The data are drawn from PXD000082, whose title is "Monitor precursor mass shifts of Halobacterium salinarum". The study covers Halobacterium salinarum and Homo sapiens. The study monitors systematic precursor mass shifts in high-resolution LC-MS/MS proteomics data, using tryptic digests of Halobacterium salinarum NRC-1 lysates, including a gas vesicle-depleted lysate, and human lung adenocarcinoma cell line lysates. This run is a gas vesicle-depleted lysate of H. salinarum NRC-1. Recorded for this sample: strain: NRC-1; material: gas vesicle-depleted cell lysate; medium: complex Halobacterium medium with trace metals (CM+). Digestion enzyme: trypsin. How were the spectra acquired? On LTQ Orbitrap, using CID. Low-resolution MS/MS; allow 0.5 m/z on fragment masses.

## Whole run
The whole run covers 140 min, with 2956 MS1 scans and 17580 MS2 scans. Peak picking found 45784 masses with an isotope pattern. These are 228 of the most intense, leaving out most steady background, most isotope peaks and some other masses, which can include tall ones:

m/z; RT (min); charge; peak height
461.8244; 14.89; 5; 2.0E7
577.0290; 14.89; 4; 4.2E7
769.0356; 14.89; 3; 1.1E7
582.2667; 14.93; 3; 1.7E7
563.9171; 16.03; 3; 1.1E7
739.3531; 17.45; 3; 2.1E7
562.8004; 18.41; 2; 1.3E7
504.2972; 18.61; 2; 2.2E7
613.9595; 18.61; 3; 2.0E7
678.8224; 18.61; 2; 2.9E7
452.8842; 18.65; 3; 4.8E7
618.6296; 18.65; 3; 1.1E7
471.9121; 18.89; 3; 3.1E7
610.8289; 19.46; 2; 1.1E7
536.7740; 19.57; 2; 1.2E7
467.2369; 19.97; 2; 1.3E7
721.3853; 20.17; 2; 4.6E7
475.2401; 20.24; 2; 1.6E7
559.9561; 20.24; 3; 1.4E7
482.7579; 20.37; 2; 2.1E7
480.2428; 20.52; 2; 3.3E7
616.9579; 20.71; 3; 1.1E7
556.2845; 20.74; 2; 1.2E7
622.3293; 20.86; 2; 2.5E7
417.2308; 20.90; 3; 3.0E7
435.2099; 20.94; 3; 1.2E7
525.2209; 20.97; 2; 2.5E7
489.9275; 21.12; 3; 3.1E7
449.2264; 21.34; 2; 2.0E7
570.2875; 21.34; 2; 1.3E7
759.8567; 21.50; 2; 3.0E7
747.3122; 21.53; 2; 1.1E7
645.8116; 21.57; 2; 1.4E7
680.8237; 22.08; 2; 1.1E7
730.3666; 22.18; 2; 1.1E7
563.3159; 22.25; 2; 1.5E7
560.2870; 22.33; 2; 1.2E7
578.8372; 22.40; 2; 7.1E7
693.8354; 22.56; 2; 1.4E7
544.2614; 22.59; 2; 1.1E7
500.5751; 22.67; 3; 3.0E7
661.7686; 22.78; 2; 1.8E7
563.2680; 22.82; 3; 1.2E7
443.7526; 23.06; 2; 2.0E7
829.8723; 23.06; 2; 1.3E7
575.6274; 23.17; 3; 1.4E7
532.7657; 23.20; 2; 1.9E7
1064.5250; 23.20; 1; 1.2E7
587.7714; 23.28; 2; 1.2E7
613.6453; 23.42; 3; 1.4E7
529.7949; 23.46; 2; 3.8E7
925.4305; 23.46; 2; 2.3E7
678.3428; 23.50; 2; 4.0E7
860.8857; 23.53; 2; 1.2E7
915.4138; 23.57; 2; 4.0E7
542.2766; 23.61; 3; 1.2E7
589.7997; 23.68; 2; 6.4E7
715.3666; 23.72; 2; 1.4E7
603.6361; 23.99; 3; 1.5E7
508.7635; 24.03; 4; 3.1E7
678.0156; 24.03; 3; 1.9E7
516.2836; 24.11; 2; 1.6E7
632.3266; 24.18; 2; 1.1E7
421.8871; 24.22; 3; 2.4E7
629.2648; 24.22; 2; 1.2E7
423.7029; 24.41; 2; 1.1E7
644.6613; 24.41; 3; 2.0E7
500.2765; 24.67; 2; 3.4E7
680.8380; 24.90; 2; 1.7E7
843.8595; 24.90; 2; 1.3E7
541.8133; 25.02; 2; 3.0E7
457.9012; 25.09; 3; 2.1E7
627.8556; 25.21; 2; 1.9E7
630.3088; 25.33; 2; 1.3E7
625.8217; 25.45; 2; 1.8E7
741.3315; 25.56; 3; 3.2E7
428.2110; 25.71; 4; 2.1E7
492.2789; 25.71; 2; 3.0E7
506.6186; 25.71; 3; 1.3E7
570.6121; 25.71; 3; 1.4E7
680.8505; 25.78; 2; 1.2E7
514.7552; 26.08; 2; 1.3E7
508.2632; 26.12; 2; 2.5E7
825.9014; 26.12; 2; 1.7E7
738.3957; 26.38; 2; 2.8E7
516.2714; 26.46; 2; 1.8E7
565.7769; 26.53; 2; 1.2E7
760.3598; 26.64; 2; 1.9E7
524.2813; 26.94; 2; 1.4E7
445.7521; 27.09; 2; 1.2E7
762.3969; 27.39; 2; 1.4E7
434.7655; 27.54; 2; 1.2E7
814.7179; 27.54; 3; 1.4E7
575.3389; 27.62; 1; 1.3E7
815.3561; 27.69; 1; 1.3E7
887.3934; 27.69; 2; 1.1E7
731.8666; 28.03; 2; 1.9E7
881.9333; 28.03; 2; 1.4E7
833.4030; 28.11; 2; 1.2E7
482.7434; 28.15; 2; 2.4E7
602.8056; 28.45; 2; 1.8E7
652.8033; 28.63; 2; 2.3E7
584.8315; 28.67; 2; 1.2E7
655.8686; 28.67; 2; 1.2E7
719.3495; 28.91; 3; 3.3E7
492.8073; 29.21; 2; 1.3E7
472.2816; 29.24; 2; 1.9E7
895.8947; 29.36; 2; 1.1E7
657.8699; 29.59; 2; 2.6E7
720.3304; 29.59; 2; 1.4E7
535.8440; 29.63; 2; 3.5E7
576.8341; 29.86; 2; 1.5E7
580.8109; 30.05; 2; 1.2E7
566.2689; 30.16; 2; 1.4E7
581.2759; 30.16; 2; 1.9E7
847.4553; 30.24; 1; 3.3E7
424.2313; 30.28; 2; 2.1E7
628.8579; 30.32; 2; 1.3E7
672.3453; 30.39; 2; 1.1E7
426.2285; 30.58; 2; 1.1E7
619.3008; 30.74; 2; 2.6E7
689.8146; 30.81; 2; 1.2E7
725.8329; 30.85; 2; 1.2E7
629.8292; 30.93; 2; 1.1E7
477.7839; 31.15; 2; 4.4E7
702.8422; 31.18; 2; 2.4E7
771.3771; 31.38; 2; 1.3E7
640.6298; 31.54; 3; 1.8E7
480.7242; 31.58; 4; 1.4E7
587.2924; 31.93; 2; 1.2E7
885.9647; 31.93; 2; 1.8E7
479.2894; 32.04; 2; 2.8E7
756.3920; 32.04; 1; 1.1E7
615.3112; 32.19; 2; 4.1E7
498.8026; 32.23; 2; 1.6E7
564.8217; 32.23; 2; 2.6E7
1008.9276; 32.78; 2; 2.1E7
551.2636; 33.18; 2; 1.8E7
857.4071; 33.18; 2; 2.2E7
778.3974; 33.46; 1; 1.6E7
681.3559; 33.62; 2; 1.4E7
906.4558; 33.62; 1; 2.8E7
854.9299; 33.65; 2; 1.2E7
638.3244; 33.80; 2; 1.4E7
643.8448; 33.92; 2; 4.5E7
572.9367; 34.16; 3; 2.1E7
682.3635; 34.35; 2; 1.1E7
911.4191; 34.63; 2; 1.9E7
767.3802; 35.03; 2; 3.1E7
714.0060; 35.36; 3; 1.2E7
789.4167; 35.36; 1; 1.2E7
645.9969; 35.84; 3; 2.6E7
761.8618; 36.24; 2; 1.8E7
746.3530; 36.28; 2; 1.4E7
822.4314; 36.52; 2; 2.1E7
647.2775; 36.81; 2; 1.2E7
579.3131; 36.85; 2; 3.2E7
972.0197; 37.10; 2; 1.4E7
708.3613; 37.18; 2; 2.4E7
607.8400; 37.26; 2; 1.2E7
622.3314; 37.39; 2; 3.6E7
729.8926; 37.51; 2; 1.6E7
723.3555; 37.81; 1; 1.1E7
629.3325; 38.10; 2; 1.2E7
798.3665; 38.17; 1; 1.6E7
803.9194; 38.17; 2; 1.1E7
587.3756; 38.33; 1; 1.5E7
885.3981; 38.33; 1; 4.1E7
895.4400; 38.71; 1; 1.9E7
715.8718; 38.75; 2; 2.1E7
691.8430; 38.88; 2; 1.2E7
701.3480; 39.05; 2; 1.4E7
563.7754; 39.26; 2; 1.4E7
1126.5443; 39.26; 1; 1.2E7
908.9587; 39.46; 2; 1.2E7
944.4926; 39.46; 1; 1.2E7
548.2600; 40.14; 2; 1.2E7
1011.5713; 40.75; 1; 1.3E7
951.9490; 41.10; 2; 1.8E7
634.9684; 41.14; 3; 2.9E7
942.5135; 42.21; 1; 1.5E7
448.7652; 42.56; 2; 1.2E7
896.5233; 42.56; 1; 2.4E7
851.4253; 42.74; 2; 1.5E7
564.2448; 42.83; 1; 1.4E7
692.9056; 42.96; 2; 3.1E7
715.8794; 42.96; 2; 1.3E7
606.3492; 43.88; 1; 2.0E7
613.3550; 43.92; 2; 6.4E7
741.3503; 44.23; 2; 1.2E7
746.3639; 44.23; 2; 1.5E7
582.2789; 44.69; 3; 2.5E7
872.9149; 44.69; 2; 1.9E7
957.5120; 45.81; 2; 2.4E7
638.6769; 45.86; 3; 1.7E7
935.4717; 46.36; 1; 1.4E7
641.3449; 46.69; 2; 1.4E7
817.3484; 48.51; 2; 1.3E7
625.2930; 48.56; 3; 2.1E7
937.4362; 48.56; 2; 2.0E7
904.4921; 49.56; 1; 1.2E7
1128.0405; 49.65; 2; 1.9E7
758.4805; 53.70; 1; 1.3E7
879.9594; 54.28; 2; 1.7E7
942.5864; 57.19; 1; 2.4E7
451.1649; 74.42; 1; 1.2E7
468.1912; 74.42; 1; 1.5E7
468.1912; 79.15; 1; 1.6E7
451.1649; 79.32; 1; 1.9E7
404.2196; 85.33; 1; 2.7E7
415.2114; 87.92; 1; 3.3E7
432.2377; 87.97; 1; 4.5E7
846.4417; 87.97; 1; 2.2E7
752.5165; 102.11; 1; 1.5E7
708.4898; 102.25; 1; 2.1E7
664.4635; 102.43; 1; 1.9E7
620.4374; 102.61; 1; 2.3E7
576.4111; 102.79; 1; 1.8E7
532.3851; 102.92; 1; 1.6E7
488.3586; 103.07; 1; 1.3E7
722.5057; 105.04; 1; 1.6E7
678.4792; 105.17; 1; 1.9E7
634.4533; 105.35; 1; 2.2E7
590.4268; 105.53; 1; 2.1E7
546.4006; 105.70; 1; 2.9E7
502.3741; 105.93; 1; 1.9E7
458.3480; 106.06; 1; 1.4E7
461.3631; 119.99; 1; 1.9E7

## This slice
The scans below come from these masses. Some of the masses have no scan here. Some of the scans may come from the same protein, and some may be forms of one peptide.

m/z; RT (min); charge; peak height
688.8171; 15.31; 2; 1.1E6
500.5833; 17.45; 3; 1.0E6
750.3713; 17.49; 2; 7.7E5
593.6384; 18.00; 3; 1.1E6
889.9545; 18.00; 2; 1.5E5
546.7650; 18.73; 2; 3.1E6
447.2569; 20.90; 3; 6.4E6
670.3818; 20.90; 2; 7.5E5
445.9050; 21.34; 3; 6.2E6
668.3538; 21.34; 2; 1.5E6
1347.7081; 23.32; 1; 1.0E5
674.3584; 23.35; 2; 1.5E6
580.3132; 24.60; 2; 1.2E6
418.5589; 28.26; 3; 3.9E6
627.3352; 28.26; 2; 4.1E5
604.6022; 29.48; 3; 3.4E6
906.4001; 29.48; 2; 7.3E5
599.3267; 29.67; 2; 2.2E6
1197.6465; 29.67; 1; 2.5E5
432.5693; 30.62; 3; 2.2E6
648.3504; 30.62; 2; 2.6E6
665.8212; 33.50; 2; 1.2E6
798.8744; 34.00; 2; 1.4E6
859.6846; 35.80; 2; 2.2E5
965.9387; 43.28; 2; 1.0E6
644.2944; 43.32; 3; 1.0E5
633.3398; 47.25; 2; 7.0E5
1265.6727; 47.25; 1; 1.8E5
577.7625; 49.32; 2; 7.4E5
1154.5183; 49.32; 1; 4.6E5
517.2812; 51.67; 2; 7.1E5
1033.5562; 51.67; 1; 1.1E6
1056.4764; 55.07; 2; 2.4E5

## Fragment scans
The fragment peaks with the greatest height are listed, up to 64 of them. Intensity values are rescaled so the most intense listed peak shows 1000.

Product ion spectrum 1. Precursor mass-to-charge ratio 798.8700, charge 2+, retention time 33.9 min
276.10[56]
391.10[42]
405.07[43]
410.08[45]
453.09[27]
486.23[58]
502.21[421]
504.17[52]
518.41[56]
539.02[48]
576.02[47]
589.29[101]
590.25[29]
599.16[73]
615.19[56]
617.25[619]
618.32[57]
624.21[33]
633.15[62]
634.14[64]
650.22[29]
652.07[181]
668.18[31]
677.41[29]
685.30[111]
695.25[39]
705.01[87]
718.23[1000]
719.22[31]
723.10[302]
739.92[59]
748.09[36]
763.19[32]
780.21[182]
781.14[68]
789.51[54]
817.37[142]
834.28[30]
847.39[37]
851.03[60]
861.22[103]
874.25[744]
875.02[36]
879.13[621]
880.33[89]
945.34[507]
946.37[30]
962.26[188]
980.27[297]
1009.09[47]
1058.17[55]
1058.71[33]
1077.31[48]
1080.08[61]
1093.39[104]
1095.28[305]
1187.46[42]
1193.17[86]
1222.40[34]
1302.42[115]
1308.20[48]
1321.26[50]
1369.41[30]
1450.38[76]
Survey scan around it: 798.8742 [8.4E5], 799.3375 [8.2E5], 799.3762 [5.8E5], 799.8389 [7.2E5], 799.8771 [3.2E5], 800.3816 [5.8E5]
Ion assignments:
276.10,y2
405.07,y3
502.21,y4
617.25,y5
718.23,y6
817.37,y7
874.25,y8
945.34,y9
1187.46,y11
1302.42,y12
410.08,b3
539.02,b4
652.07,b5
723.10,b6
780.21,b7
879.13,b8
980.27,b9
1095.28,b10
1321.26,b12
1450.38,b13
599.16,y5-H2O
634.14,b5-H2O
705.01,b6-H2O
861.22,b8-H2O
962.26,b9-H2O
1077.31,b10-H2O
624.21,a5
695.25,a6
618.32,y5 13C
719.22,y6 13C
781.14,b7 13C
946.37,y9 13C
Best candidate: FFDELAGVTDPEEK - 90%

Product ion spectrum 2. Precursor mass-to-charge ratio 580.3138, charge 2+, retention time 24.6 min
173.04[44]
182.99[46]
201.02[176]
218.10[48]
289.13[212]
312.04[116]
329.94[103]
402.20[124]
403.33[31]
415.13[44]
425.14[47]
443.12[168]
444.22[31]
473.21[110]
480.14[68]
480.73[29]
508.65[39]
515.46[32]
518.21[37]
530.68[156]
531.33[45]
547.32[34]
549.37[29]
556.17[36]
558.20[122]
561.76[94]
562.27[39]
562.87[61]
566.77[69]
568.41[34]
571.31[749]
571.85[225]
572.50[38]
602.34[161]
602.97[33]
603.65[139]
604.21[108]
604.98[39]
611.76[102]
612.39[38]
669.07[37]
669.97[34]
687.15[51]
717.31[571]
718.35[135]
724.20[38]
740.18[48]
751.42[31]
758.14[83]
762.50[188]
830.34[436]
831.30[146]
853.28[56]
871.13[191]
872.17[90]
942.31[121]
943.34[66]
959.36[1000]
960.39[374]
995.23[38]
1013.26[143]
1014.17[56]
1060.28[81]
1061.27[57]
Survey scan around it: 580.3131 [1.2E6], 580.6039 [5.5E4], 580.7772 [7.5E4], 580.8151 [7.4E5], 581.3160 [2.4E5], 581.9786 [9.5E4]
Ion assignments:
218.10,y2
289.13,y3
402.20,y4
473.21,y5
602.34,y6
717.31,y7
830.34,y8
959.36,y9
480.14,y9^2
530.68,y10^2
201.02,b2
329.94,b3
443.12,b4
558.20,b5
687.15,b6
758.14,b7
942.31,b9
182.99,b2-H2O
312.04,b3-H2O
425.14,b4-H2O
740.18,b7-H2O
853.28,b8-H2O
173.04,a2
415.13,a4
571.31,parent-H2O^2
403.33,y4 13C
444.22,b4 13C
718.35,y7 13C
831.30,y8 13C
943.34,b9 13C
960.39,y9 13C
Best candidate: VTELDEALAAK - 99%

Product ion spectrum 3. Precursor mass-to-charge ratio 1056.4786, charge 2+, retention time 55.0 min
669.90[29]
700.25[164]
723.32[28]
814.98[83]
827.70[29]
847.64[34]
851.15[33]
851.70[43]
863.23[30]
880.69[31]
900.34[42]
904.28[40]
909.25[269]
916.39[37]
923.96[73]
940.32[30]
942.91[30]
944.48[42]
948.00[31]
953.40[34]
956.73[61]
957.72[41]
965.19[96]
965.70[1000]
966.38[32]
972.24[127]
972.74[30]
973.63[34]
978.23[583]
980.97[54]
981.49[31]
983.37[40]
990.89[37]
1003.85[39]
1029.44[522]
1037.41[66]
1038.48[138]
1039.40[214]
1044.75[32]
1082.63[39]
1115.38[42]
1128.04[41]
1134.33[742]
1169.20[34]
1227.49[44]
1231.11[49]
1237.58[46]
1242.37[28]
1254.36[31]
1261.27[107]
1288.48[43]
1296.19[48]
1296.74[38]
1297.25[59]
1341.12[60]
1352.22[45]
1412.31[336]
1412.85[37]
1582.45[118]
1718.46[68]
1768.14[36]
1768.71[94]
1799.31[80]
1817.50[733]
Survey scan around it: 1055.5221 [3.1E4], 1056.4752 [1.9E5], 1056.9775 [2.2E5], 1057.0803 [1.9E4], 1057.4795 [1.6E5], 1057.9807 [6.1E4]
Ion assignments:
851.15,y8
1037.41,y10
1134.33,y11
1297.25,y12
1412.31,y13
1582.45,y15
1768.71,y16
700.25,b6
814.98,b7
978.23,b8
1261.27,b11
1718.46,b16
1817.50,b17
1799.31,b17-H2O
Best candidate: DLDWGIDYPGEGGDDLVLY - 99%

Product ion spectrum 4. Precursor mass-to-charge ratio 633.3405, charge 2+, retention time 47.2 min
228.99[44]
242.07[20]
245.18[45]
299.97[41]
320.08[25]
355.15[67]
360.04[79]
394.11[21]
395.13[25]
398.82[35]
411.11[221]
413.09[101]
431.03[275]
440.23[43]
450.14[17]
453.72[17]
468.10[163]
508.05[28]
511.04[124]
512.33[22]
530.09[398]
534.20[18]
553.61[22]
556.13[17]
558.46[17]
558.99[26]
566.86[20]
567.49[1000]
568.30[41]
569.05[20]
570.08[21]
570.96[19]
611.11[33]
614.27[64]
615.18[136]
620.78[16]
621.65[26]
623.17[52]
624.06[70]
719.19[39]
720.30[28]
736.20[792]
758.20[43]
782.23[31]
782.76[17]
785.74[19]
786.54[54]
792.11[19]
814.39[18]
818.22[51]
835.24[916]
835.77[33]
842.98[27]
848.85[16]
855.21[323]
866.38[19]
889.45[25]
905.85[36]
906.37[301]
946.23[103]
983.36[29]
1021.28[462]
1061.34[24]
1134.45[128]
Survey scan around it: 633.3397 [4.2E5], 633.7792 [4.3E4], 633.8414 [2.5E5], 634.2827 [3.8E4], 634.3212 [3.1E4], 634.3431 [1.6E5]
Ion assignments:
245.18,y2
360.04,y3
431.03,y4
530.09,y5
758.20,y7
855.21,y8
983.36,y9
411.11,b4
508.05,b5
623.17,b6
736.20,b7
835.24,b8
906.37,b9
1021.28,b10
1134.45,b11
413.09,y4-H2O
394.11,b4-NH3
719.19,b7-NH3
818.22,b8-NH3
Best candidate: PANQPDLVADLL - 99%

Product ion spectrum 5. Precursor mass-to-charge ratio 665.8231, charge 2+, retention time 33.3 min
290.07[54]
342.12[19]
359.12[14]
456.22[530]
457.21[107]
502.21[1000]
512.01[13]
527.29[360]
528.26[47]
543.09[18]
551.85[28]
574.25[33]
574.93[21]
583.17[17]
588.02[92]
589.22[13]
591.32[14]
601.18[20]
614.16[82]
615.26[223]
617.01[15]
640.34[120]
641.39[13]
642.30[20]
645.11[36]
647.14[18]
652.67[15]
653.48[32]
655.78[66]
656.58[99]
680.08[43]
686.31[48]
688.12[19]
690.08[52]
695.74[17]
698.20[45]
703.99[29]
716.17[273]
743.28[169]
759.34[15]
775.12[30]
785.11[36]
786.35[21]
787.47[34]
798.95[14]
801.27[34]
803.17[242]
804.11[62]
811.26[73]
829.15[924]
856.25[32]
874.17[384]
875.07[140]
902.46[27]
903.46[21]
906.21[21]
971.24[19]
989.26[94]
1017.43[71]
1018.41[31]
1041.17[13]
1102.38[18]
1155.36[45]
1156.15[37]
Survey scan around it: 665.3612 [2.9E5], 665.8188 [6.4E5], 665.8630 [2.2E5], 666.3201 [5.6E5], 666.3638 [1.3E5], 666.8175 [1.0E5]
Ion assignments:
290.07,y2
502.21,y4
615.26,y5
686.31,y6
743.28,y7
874.17,y8
989.26,y9
551.85,y10^2
588.02,b5
645.11,b6
716.17,b7
829.15,b8
856.25,y8-H2O
698.20,b7-H2O
811.26,b8-H2O
801.27,a8
656.58,parent-H2O^2
589.22,b5 13C
875.07,y8 13C
Best candidate: DLIDMGAIPDDR - 90%

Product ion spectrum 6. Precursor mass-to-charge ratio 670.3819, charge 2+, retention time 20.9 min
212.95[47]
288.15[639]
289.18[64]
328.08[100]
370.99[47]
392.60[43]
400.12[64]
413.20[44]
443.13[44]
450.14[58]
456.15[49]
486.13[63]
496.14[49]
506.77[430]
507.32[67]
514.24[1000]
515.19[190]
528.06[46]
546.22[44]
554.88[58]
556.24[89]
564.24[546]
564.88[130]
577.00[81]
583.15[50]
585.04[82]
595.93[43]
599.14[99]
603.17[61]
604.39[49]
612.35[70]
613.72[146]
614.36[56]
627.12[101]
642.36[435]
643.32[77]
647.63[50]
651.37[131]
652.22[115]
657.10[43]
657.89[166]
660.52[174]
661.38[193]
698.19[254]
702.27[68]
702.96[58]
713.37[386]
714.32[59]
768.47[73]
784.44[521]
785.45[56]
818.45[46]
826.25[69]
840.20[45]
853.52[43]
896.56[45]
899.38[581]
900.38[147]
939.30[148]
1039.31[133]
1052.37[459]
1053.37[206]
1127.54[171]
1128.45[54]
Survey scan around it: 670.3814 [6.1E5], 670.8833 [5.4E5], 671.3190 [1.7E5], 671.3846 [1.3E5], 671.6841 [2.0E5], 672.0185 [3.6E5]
Ion assignments:
288.15,y2
514.24,y4
642.36,y5
713.37,y6
784.44,y7
899.38,y8
506.77,y9^2
1127.54,y10
564.24,y10^2
613.72,y11^2
212.95,b2
328.08,b3
556.24,b5
698.19,b7
1052.37,b10
400.12,y3-NH3
496.14,y4-H2O
413.20,a4
661.38,parent-H2O^2
515.19,y4 13C
643.32,y5 13C
714.32,y6 13C
785.45,y7 13C
900.38,y8 13C
1053.37,b10 13C
1128.45,y10 13C
Best candidate: IVDIDAAKPEIR - 99%

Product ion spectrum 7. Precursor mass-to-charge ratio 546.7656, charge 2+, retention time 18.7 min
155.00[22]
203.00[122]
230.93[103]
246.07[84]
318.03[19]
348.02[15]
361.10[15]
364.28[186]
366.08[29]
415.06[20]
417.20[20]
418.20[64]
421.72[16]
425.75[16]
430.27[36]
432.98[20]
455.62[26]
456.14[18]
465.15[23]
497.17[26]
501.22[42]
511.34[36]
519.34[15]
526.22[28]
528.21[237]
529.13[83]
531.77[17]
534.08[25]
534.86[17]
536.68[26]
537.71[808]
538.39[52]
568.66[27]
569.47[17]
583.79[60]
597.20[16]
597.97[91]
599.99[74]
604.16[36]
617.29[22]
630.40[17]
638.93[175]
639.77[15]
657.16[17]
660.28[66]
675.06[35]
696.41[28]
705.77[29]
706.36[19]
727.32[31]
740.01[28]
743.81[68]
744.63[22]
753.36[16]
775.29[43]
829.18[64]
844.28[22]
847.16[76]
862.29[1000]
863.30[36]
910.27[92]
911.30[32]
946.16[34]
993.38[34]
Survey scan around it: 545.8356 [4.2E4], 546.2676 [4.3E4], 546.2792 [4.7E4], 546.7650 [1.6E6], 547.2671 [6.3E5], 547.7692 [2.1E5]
Ion assignments:
246.07,y2
361.10,y3
418.20,y4
660.28,y6
775.29,y7
862.29,y8
993.38,y9
497.17,y9^2
230.93,b2
318.03,b3
432.98,b4
847.16,b8
844.28,y8-H2O
415.06,b4-H2O
528.21,b5-H2O
657.16,b6-H2O
829.18,b8-H2O
203.00,a2
537.71,parent-H2O^2
863.30,y8 13C
Best candidate: VMSDLEGDVK - 99%

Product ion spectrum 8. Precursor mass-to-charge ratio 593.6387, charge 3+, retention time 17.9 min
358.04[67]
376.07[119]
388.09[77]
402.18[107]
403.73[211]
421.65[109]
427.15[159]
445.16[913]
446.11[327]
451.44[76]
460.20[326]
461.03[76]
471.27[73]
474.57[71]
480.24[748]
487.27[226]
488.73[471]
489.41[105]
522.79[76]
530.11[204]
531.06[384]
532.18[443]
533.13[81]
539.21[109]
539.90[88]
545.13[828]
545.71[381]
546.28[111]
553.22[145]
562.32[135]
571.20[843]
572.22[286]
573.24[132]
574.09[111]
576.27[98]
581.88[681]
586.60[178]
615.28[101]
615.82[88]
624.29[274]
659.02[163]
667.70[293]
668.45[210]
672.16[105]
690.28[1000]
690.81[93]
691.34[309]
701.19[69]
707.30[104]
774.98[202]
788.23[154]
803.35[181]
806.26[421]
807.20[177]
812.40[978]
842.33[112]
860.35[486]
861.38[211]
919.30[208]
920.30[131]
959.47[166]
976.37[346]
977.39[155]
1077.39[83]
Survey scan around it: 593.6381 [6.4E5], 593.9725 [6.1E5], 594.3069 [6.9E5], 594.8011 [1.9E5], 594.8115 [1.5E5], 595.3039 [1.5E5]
Ion assignments:
445.16,y5
532.18,y6
690.28,y8
803.35,y9
402.18,y9^2
860.35,y10
487.27,y11^2
806.26,b8
403.73,b8^2
919.30,b9
460.20,b9^2
976.37,b10
488.73,b10^2
545.13,b11^2
624.29,b13^2
667.70,b14^2
427.15,y5-H2O
615.28,b13-H2O^2
707.30,b7 or b15-H2O^2
788.23,b17^2 or b8-H2O
446.11,y5 13C
533.13,y6 13C
807.20,b8 13C
861.38,y10 13C
920.30,b9 13C
977.39,b10 13C
Best candidate: PHTGQADVIGITGSPGSGK - 90%

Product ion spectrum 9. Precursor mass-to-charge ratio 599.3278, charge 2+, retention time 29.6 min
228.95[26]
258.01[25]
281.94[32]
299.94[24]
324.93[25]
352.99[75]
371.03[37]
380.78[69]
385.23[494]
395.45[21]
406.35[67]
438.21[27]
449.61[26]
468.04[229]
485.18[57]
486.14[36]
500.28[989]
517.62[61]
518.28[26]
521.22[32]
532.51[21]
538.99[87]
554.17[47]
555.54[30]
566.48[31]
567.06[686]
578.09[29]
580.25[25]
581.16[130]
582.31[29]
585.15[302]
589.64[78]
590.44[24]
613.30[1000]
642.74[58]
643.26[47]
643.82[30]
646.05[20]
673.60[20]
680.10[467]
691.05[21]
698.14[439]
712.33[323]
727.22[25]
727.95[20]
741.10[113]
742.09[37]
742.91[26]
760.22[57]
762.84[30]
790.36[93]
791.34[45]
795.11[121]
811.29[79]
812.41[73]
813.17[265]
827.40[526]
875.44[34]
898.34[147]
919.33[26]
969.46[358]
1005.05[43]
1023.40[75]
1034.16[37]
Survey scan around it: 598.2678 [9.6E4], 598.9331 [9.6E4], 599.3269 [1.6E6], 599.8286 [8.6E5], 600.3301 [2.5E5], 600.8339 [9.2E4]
Ion assignments:
385.23,y3
500.28,y4
613.30,y5
712.33,y6
827.40,y7
898.34,y8
449.61,y8^2
969.46,y9
485.18,y9^2
228.95,b2
371.03,b4
486.14,b5
585.15,b6
698.14,b7
813.17,b8
1023.40,b10
352.99,b4-H2O
468.04,b5-H2O
Best candidate: EVAADVLDPIR - 99%

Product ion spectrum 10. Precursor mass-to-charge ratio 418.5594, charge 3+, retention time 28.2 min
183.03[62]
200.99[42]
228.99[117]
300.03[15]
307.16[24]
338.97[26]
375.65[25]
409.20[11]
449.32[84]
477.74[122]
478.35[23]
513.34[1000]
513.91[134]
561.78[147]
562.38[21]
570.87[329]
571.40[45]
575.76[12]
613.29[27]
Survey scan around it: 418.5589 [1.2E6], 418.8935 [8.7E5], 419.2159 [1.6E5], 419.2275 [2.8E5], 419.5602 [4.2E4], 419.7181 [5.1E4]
Ion assignments:
613.29,y5
307.16,y5^2
375.65,y6^2
449.32,y7^2
477.74,y8^2
513.34,y9^2
570.87,y10^2
228.99,b2
300.03,b3
561.78,y10-H2O^2
338.97,b4-H2O
Best candidate: LDAGFHPDLLR - 99%

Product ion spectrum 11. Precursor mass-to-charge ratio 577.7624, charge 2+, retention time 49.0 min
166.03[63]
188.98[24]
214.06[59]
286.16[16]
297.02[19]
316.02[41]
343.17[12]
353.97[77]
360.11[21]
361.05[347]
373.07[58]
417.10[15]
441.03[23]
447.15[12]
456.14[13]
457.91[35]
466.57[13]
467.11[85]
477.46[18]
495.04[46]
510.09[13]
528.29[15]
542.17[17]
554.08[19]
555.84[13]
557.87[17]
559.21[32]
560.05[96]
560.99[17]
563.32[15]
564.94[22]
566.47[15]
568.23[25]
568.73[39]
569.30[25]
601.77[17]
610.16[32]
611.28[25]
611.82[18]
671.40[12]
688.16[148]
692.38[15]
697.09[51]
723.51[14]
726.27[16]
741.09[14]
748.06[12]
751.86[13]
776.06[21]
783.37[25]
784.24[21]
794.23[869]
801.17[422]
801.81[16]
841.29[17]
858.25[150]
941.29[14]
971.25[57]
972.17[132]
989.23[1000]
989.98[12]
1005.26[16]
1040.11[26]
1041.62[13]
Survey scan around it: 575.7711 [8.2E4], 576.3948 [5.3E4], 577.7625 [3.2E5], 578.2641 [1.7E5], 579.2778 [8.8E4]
Ion assignments:
166.03,y1
353.97,y3
467.11,y4
697.09,y6
794.23,y7
214.06,b2
361.05,b3
457.91,b4
688.16,b6
801.17,b7
858.25,b8
989.23,b9
776.06,y7-H2O
441.03,b4-NH3
783.37,b7-H2O
971.25,b9-H2O
972.17,b9-NH3
568.73,parent-H2O^2
Best candidate: VNFPDDLGMF - 99%

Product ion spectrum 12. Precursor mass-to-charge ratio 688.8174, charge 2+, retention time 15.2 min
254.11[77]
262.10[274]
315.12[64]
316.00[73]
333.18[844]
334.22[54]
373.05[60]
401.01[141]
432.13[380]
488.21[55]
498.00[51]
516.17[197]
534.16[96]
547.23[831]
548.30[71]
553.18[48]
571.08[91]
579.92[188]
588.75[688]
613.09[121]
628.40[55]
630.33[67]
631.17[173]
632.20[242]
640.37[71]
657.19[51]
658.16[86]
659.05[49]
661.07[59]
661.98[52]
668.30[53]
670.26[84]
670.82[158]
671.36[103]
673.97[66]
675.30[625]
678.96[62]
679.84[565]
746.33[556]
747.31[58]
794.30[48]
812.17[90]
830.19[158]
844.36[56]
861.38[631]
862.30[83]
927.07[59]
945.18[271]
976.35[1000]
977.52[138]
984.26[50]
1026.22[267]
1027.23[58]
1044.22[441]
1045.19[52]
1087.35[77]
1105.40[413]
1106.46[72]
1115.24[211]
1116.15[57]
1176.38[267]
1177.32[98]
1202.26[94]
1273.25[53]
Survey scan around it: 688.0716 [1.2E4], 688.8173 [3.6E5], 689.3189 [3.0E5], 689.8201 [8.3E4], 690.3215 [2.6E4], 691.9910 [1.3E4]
Ion assignments:
262.10,y2
333.18,y3
432.13,y4
547.23,y5
675.30,y6
746.33,y7
861.38,y8
976.35,y9
1105.40,y10
553.18,y10^2
1176.38,y11
588.75,y11^2
632.20,y12^2
401.01,b4
516.17,b5
631.17,b6
830.19,b8
945.18,b9
315.12,y3-H2O
316.00,y3-NH3
657.19,y6-H2O
658.16,y6-NH3
844.36,y8-NH3
1087.35,y10-H2O
579.92,y11-H2O^2
254.11,b3-H2O
498.00,b5-H2O
613.09,b6-H2O
812.17,b8-H2O
373.05,a4
488.21,a5
679.84,parent-H2O^2
548.30,y5 13C
747.31,y7 13C
862.30,y8 13C
977.52,y9 13C
1106.46,y10 13C
1177.32,y11 13C
Best candidate: LSAEDDAQDVASR - 99%

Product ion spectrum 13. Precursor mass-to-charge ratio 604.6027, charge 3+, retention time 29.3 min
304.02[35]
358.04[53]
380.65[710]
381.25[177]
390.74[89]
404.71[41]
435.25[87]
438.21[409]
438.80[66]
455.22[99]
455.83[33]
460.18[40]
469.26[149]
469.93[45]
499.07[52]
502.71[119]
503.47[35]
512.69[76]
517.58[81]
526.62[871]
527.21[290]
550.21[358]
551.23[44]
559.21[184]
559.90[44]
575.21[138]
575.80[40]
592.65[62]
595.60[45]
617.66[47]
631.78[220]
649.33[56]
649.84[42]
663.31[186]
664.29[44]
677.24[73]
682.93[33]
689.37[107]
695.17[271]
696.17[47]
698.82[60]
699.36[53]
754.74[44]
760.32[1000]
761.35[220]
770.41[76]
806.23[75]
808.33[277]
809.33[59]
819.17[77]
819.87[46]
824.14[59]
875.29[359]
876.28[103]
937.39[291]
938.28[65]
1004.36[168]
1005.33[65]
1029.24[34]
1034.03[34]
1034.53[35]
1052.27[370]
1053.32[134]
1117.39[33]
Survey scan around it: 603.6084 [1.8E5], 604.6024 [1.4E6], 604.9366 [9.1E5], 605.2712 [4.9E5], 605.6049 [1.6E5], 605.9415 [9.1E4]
Ion assignments:
435.25,y3
550.21,y4
663.31,y5
760.32,y6
380.65,y6^2
875.29,y7
438.21,y7^2
1004.36,y8
502.71,y8^2
1117.39,y9
559.21,y9^2
499.07,b4
695.17,b6
808.33,b7
404.71,b7^2
937.39,b8
469.26,b8^2
1052.27,b9
526.62,b9^2
575.21,b10^2
631.78,b11^2
689.37,b12^2
754.74,b13^2
677.24,b6-H2O
517.58,b9-H2O^2
551.23,y4 13C
664.29,y5 13C
696.17,b6 13C
761.35,y6 13C
809.33,b7 13C
876.28,y7 13C
938.28,b8 13C
1005.33,y8 13C
1053.32,b9 13C
Best candidate: MDHDPVLEDPIDMER - 99%

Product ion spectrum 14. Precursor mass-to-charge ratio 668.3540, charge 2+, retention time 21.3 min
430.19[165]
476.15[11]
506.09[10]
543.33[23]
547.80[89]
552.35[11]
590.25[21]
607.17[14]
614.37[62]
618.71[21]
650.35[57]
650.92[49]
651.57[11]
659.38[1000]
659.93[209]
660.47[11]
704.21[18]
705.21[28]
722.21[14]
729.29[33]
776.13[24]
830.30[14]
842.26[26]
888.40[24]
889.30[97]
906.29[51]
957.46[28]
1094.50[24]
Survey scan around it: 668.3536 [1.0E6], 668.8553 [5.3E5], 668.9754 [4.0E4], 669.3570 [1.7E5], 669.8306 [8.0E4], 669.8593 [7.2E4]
Ion assignments:
430.19,y4
543.33,y5
614.37,y6
729.29,y7
842.26,y8
957.46,y9
1094.50,y10
547.80,y10^2
722.21,b6
906.29,b8
476.15,b4-H2O
590.25,b5-NH3
705.21,b6-NH3
776.13,b7-NH3
888.40,b8-H2O
889.30,b8-NH3
659.38,parent-H2O^2
Best candidate: QLHDLDALPGTR - 99%

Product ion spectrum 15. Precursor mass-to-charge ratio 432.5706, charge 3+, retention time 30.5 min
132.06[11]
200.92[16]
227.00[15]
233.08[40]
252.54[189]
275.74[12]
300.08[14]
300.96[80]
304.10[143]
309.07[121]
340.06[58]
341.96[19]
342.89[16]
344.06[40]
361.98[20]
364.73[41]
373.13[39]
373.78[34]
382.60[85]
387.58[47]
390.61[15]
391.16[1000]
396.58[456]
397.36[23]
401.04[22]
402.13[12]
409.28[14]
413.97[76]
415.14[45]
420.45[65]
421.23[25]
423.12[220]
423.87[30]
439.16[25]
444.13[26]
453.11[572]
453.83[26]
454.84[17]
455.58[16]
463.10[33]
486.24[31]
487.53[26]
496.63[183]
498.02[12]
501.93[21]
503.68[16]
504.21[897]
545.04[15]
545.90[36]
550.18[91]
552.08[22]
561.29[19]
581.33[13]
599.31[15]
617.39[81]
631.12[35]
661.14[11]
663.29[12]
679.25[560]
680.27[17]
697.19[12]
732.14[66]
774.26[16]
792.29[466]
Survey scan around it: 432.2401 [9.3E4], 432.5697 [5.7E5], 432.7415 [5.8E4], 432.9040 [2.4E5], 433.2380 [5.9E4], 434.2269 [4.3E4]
Ion assignments:
304.10,y2
391.16,y3
504.21,y4
252.54,y4^2
617.39,y5
309.07,y5^2
373.78,y6^2
550.18,b5
679.25,b6
340.06,b6^2
792.29,b7
396.58,b7^2
453.11,b8^2
496.63,b9^2
373.13,y3-H2O
233.08,b2-H2O
680.27,b6 13C
Best candidate: HLGLEEIISER - 99%

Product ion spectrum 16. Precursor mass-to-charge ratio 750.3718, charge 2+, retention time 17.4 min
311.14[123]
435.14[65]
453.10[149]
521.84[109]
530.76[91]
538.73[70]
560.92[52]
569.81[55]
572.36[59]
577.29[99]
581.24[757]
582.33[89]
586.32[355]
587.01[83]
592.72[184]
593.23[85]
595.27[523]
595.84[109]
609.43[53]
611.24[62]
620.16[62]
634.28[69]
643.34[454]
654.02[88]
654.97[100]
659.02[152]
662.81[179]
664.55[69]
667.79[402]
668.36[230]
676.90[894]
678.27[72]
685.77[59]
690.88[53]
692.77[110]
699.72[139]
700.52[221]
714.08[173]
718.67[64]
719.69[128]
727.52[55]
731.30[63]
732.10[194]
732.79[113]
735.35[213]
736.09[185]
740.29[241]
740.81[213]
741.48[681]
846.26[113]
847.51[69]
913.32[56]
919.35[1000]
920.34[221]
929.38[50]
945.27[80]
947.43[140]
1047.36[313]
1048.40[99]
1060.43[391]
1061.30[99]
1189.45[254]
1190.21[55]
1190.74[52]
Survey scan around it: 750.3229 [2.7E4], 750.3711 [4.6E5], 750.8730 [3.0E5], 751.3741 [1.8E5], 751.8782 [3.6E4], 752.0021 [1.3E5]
Ion assignments:
311.14,y2
919.35,y8
1047.36,y9
592.72,y10^2
643.34,y11^2
692.77,y12^2
453.10,b4
581.24,b5
678.27,b6
846.26,b8
947.43,b9
1060.43,b10
530.76,b10^2
1189.45,b11
595.27,b11^2
676.90,b12^2
634.28,y11-H2O^2
435.14,b4-H2O
929.38,b9-H2O
741.48,parent-H2O^2
582.33,b5 13C
920.34,y8 13C
1048.40,y9 13C
1061.30,b10 13C
Best candidate: DVTHKPPATIEYE - 99%

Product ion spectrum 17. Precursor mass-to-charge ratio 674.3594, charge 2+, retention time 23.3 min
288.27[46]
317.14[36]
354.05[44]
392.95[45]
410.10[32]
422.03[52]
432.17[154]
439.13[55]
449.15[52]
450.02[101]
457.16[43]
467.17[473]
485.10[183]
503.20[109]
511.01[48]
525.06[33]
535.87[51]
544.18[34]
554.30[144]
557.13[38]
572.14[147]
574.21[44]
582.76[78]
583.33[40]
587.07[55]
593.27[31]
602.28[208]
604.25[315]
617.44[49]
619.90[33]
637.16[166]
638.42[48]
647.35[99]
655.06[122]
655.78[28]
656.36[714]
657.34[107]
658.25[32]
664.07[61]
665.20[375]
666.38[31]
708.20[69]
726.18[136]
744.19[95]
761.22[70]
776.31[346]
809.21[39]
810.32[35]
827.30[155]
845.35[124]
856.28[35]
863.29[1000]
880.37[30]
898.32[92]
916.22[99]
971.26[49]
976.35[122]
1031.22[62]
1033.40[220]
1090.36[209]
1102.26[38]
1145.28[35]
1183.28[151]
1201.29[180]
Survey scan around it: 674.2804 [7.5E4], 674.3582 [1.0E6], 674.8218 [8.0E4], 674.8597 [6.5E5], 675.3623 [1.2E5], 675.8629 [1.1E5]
Ion assignments:
317.14,y3
432.17,y4
503.20,y5
604.25,y6
776.31,y8
863.29,y9
976.35,y10
1033.40,y11
1090.36,y12
602.28,y13^2
485.10,b6
572.14,b7
744.19,b9
845.35,b10
916.22,b11
1031.22,b12
1102.26,b13
1201.29,b14
587.07,y6-NH3
354.05,b5-H2O
467.17,b6-H2O
554.30,b7-H2O
655.06,b8-H2O
726.18,b9-H2O
827.30,b10-H2O
898.32,b11-H2O
457.16,a6
544.18,a7
665.20,parent-H2O^2
Best candidate: GSLGGLSTATADAVK - 99%

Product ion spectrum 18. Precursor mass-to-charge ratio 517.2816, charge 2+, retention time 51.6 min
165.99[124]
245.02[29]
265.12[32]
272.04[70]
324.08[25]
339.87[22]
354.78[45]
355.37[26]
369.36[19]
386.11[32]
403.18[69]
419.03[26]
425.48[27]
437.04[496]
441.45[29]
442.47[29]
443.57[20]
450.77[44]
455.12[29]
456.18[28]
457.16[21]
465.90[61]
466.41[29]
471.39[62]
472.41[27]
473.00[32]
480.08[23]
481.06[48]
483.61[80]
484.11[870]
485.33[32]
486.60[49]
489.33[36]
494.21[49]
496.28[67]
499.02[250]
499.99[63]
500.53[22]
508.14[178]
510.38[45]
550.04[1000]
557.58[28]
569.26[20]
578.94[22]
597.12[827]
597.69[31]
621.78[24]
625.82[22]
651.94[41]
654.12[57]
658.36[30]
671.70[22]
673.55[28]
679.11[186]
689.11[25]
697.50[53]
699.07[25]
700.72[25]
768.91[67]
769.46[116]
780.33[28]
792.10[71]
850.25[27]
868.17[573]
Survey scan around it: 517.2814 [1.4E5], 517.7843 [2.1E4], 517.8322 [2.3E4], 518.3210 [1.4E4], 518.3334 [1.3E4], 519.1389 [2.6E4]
Ion assignments:
165.99,y1
265.12,y2
437.04,y4
550.04,y5
679.11,y6
484.11,b5
597.12,b6
654.12,b7
769.46,b8
868.17,b9
419.03,y4-H2O
850.25,b9-H2O
508.14,parent-H2O^2
Best candidate: AGILEIGDVF - 99%

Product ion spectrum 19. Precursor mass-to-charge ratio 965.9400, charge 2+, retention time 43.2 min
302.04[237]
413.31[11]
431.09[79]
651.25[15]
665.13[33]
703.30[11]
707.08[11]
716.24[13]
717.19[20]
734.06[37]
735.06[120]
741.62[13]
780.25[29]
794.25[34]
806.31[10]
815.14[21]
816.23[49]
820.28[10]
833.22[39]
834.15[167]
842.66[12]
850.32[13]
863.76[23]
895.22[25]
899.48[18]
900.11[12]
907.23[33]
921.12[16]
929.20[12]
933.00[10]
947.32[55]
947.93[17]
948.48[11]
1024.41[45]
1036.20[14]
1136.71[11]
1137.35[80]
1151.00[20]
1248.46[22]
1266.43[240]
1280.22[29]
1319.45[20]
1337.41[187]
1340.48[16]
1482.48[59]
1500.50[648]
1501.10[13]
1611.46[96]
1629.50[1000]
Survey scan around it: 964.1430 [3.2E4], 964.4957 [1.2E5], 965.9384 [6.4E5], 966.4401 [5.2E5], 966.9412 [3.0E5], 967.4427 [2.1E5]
Ion assignments:
431.09,y3
665.13,y5
794.25,y6
907.23,y7
1280.22,y10
1629.50,y13
780.25,b7
895.22,b8
1024.41,b9
1137.35,b10
1266.43,b11
1337.41,b12
1500.50,b13
863.76,b15^2
1248.46,b11-H2O
1319.45,b12-H2O
1482.48,b13-H2O
1611.46,b14-H2O
302.04,y2 or b3
Best candidate: EATHIVEDELEAYEPW - 99%

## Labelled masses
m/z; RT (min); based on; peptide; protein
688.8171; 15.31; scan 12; LSAEDDAQDVASR; rpl23
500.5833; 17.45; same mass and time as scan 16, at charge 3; DVTHKPPATIEYE; guaAB
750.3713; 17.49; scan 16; DVTHKPPATIEYE; guaAB
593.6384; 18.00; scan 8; PHTGQADVIGITGSPGSGK; ygfD
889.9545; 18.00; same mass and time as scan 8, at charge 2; PHTGQADVIGITGSPGSGK; ygfD
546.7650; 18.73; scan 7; VMSDLEGDVK; rnj
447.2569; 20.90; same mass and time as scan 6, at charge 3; IVDIDAAKPEIR; rpl23
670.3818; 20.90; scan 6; IVDIDAAKPEIR; rpl23
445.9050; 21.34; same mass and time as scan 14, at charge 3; QLHDLDALPGTR; metG
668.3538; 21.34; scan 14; QLHDLDALPGTR; metG
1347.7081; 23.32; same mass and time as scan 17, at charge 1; GSLGGLSTATADAVK; ygfD
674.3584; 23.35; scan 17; GSLGGLSTATADAVK; ygfD
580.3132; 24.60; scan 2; VTELDEALAAK; metG
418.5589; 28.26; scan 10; LDAGFHPDLLR; metG
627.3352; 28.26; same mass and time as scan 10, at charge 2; LDAGFHPDLLR; metG
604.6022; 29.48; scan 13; MDHDPVLEDPIDMER; rnj
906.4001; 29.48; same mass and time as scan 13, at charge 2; MDHDPVLEDPIDMER; rnj
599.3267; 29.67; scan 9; EVAADVLDPIR; ygfD
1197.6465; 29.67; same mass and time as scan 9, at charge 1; EVAADVLDPIR; ygfD
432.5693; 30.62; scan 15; HLGLEEIISER; guaAB
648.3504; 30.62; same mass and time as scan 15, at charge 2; HLGLEEIISER; guaAB
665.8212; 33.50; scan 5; DLIDMGAIPDDR; rnj
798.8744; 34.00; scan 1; FFDELAGVTDPEEK; guaAB
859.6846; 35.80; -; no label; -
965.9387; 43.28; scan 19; EATHIVEDELEAYEPW; guaAB
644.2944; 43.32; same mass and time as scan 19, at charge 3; EATHIVEDELEAYEPW; guaAB
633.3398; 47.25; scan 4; PANQPDLVADLL; ygfD
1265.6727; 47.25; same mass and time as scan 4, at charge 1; PANQPDLVADLL; ygfD
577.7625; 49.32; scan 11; VNFPDDLGMF; rnj
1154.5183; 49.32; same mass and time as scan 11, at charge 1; VNFPDDLGMF; rnj
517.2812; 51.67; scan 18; AGILEIGDVF; ygfD
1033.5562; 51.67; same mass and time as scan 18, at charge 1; AGILEIGDVF; ygfD
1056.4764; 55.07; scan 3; DLDWGIDYPGEGGDDLVLY; metG

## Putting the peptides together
- Scans 1, 15, 16 and 19: 4 peptides of GMP synthase [glutamine-hydrolyzing] subunit B (guaAB, Q9HP33). These scans cover residues 86-99, 175-185, 211-226 and 293-305 of its 305 residues.
- Scans 2, 3, 10 and 14: 4 peptides of Methionine--tRNA ligase (metG, Q9HSA4). These scans cover residues 239-257, 353-363, 544-554 and 634-645 of its 689 residues.
- Scans 4, 8, 9, 17 and 18: 5 peptides of YgfD family GTPase (ygfD, Q9HRJ1). These scans cover residues 2-13, 43-61, 120-134, 182-191 and 308-318 of its 324 residues.
- Scans 5, 7, 11 and 13: 4 peptides of Ribonuclease J (rnj, Q9HQI4). These scans cover residues 54-75, 176-190 and 287-296 of its 448 residues.
- Scans 6 and 12: 2 peptides of Large ribosomal subunit protein uL23 (rpl23, Q06842). These scans cover residues 27-38 and 68-80 of its 84 residues.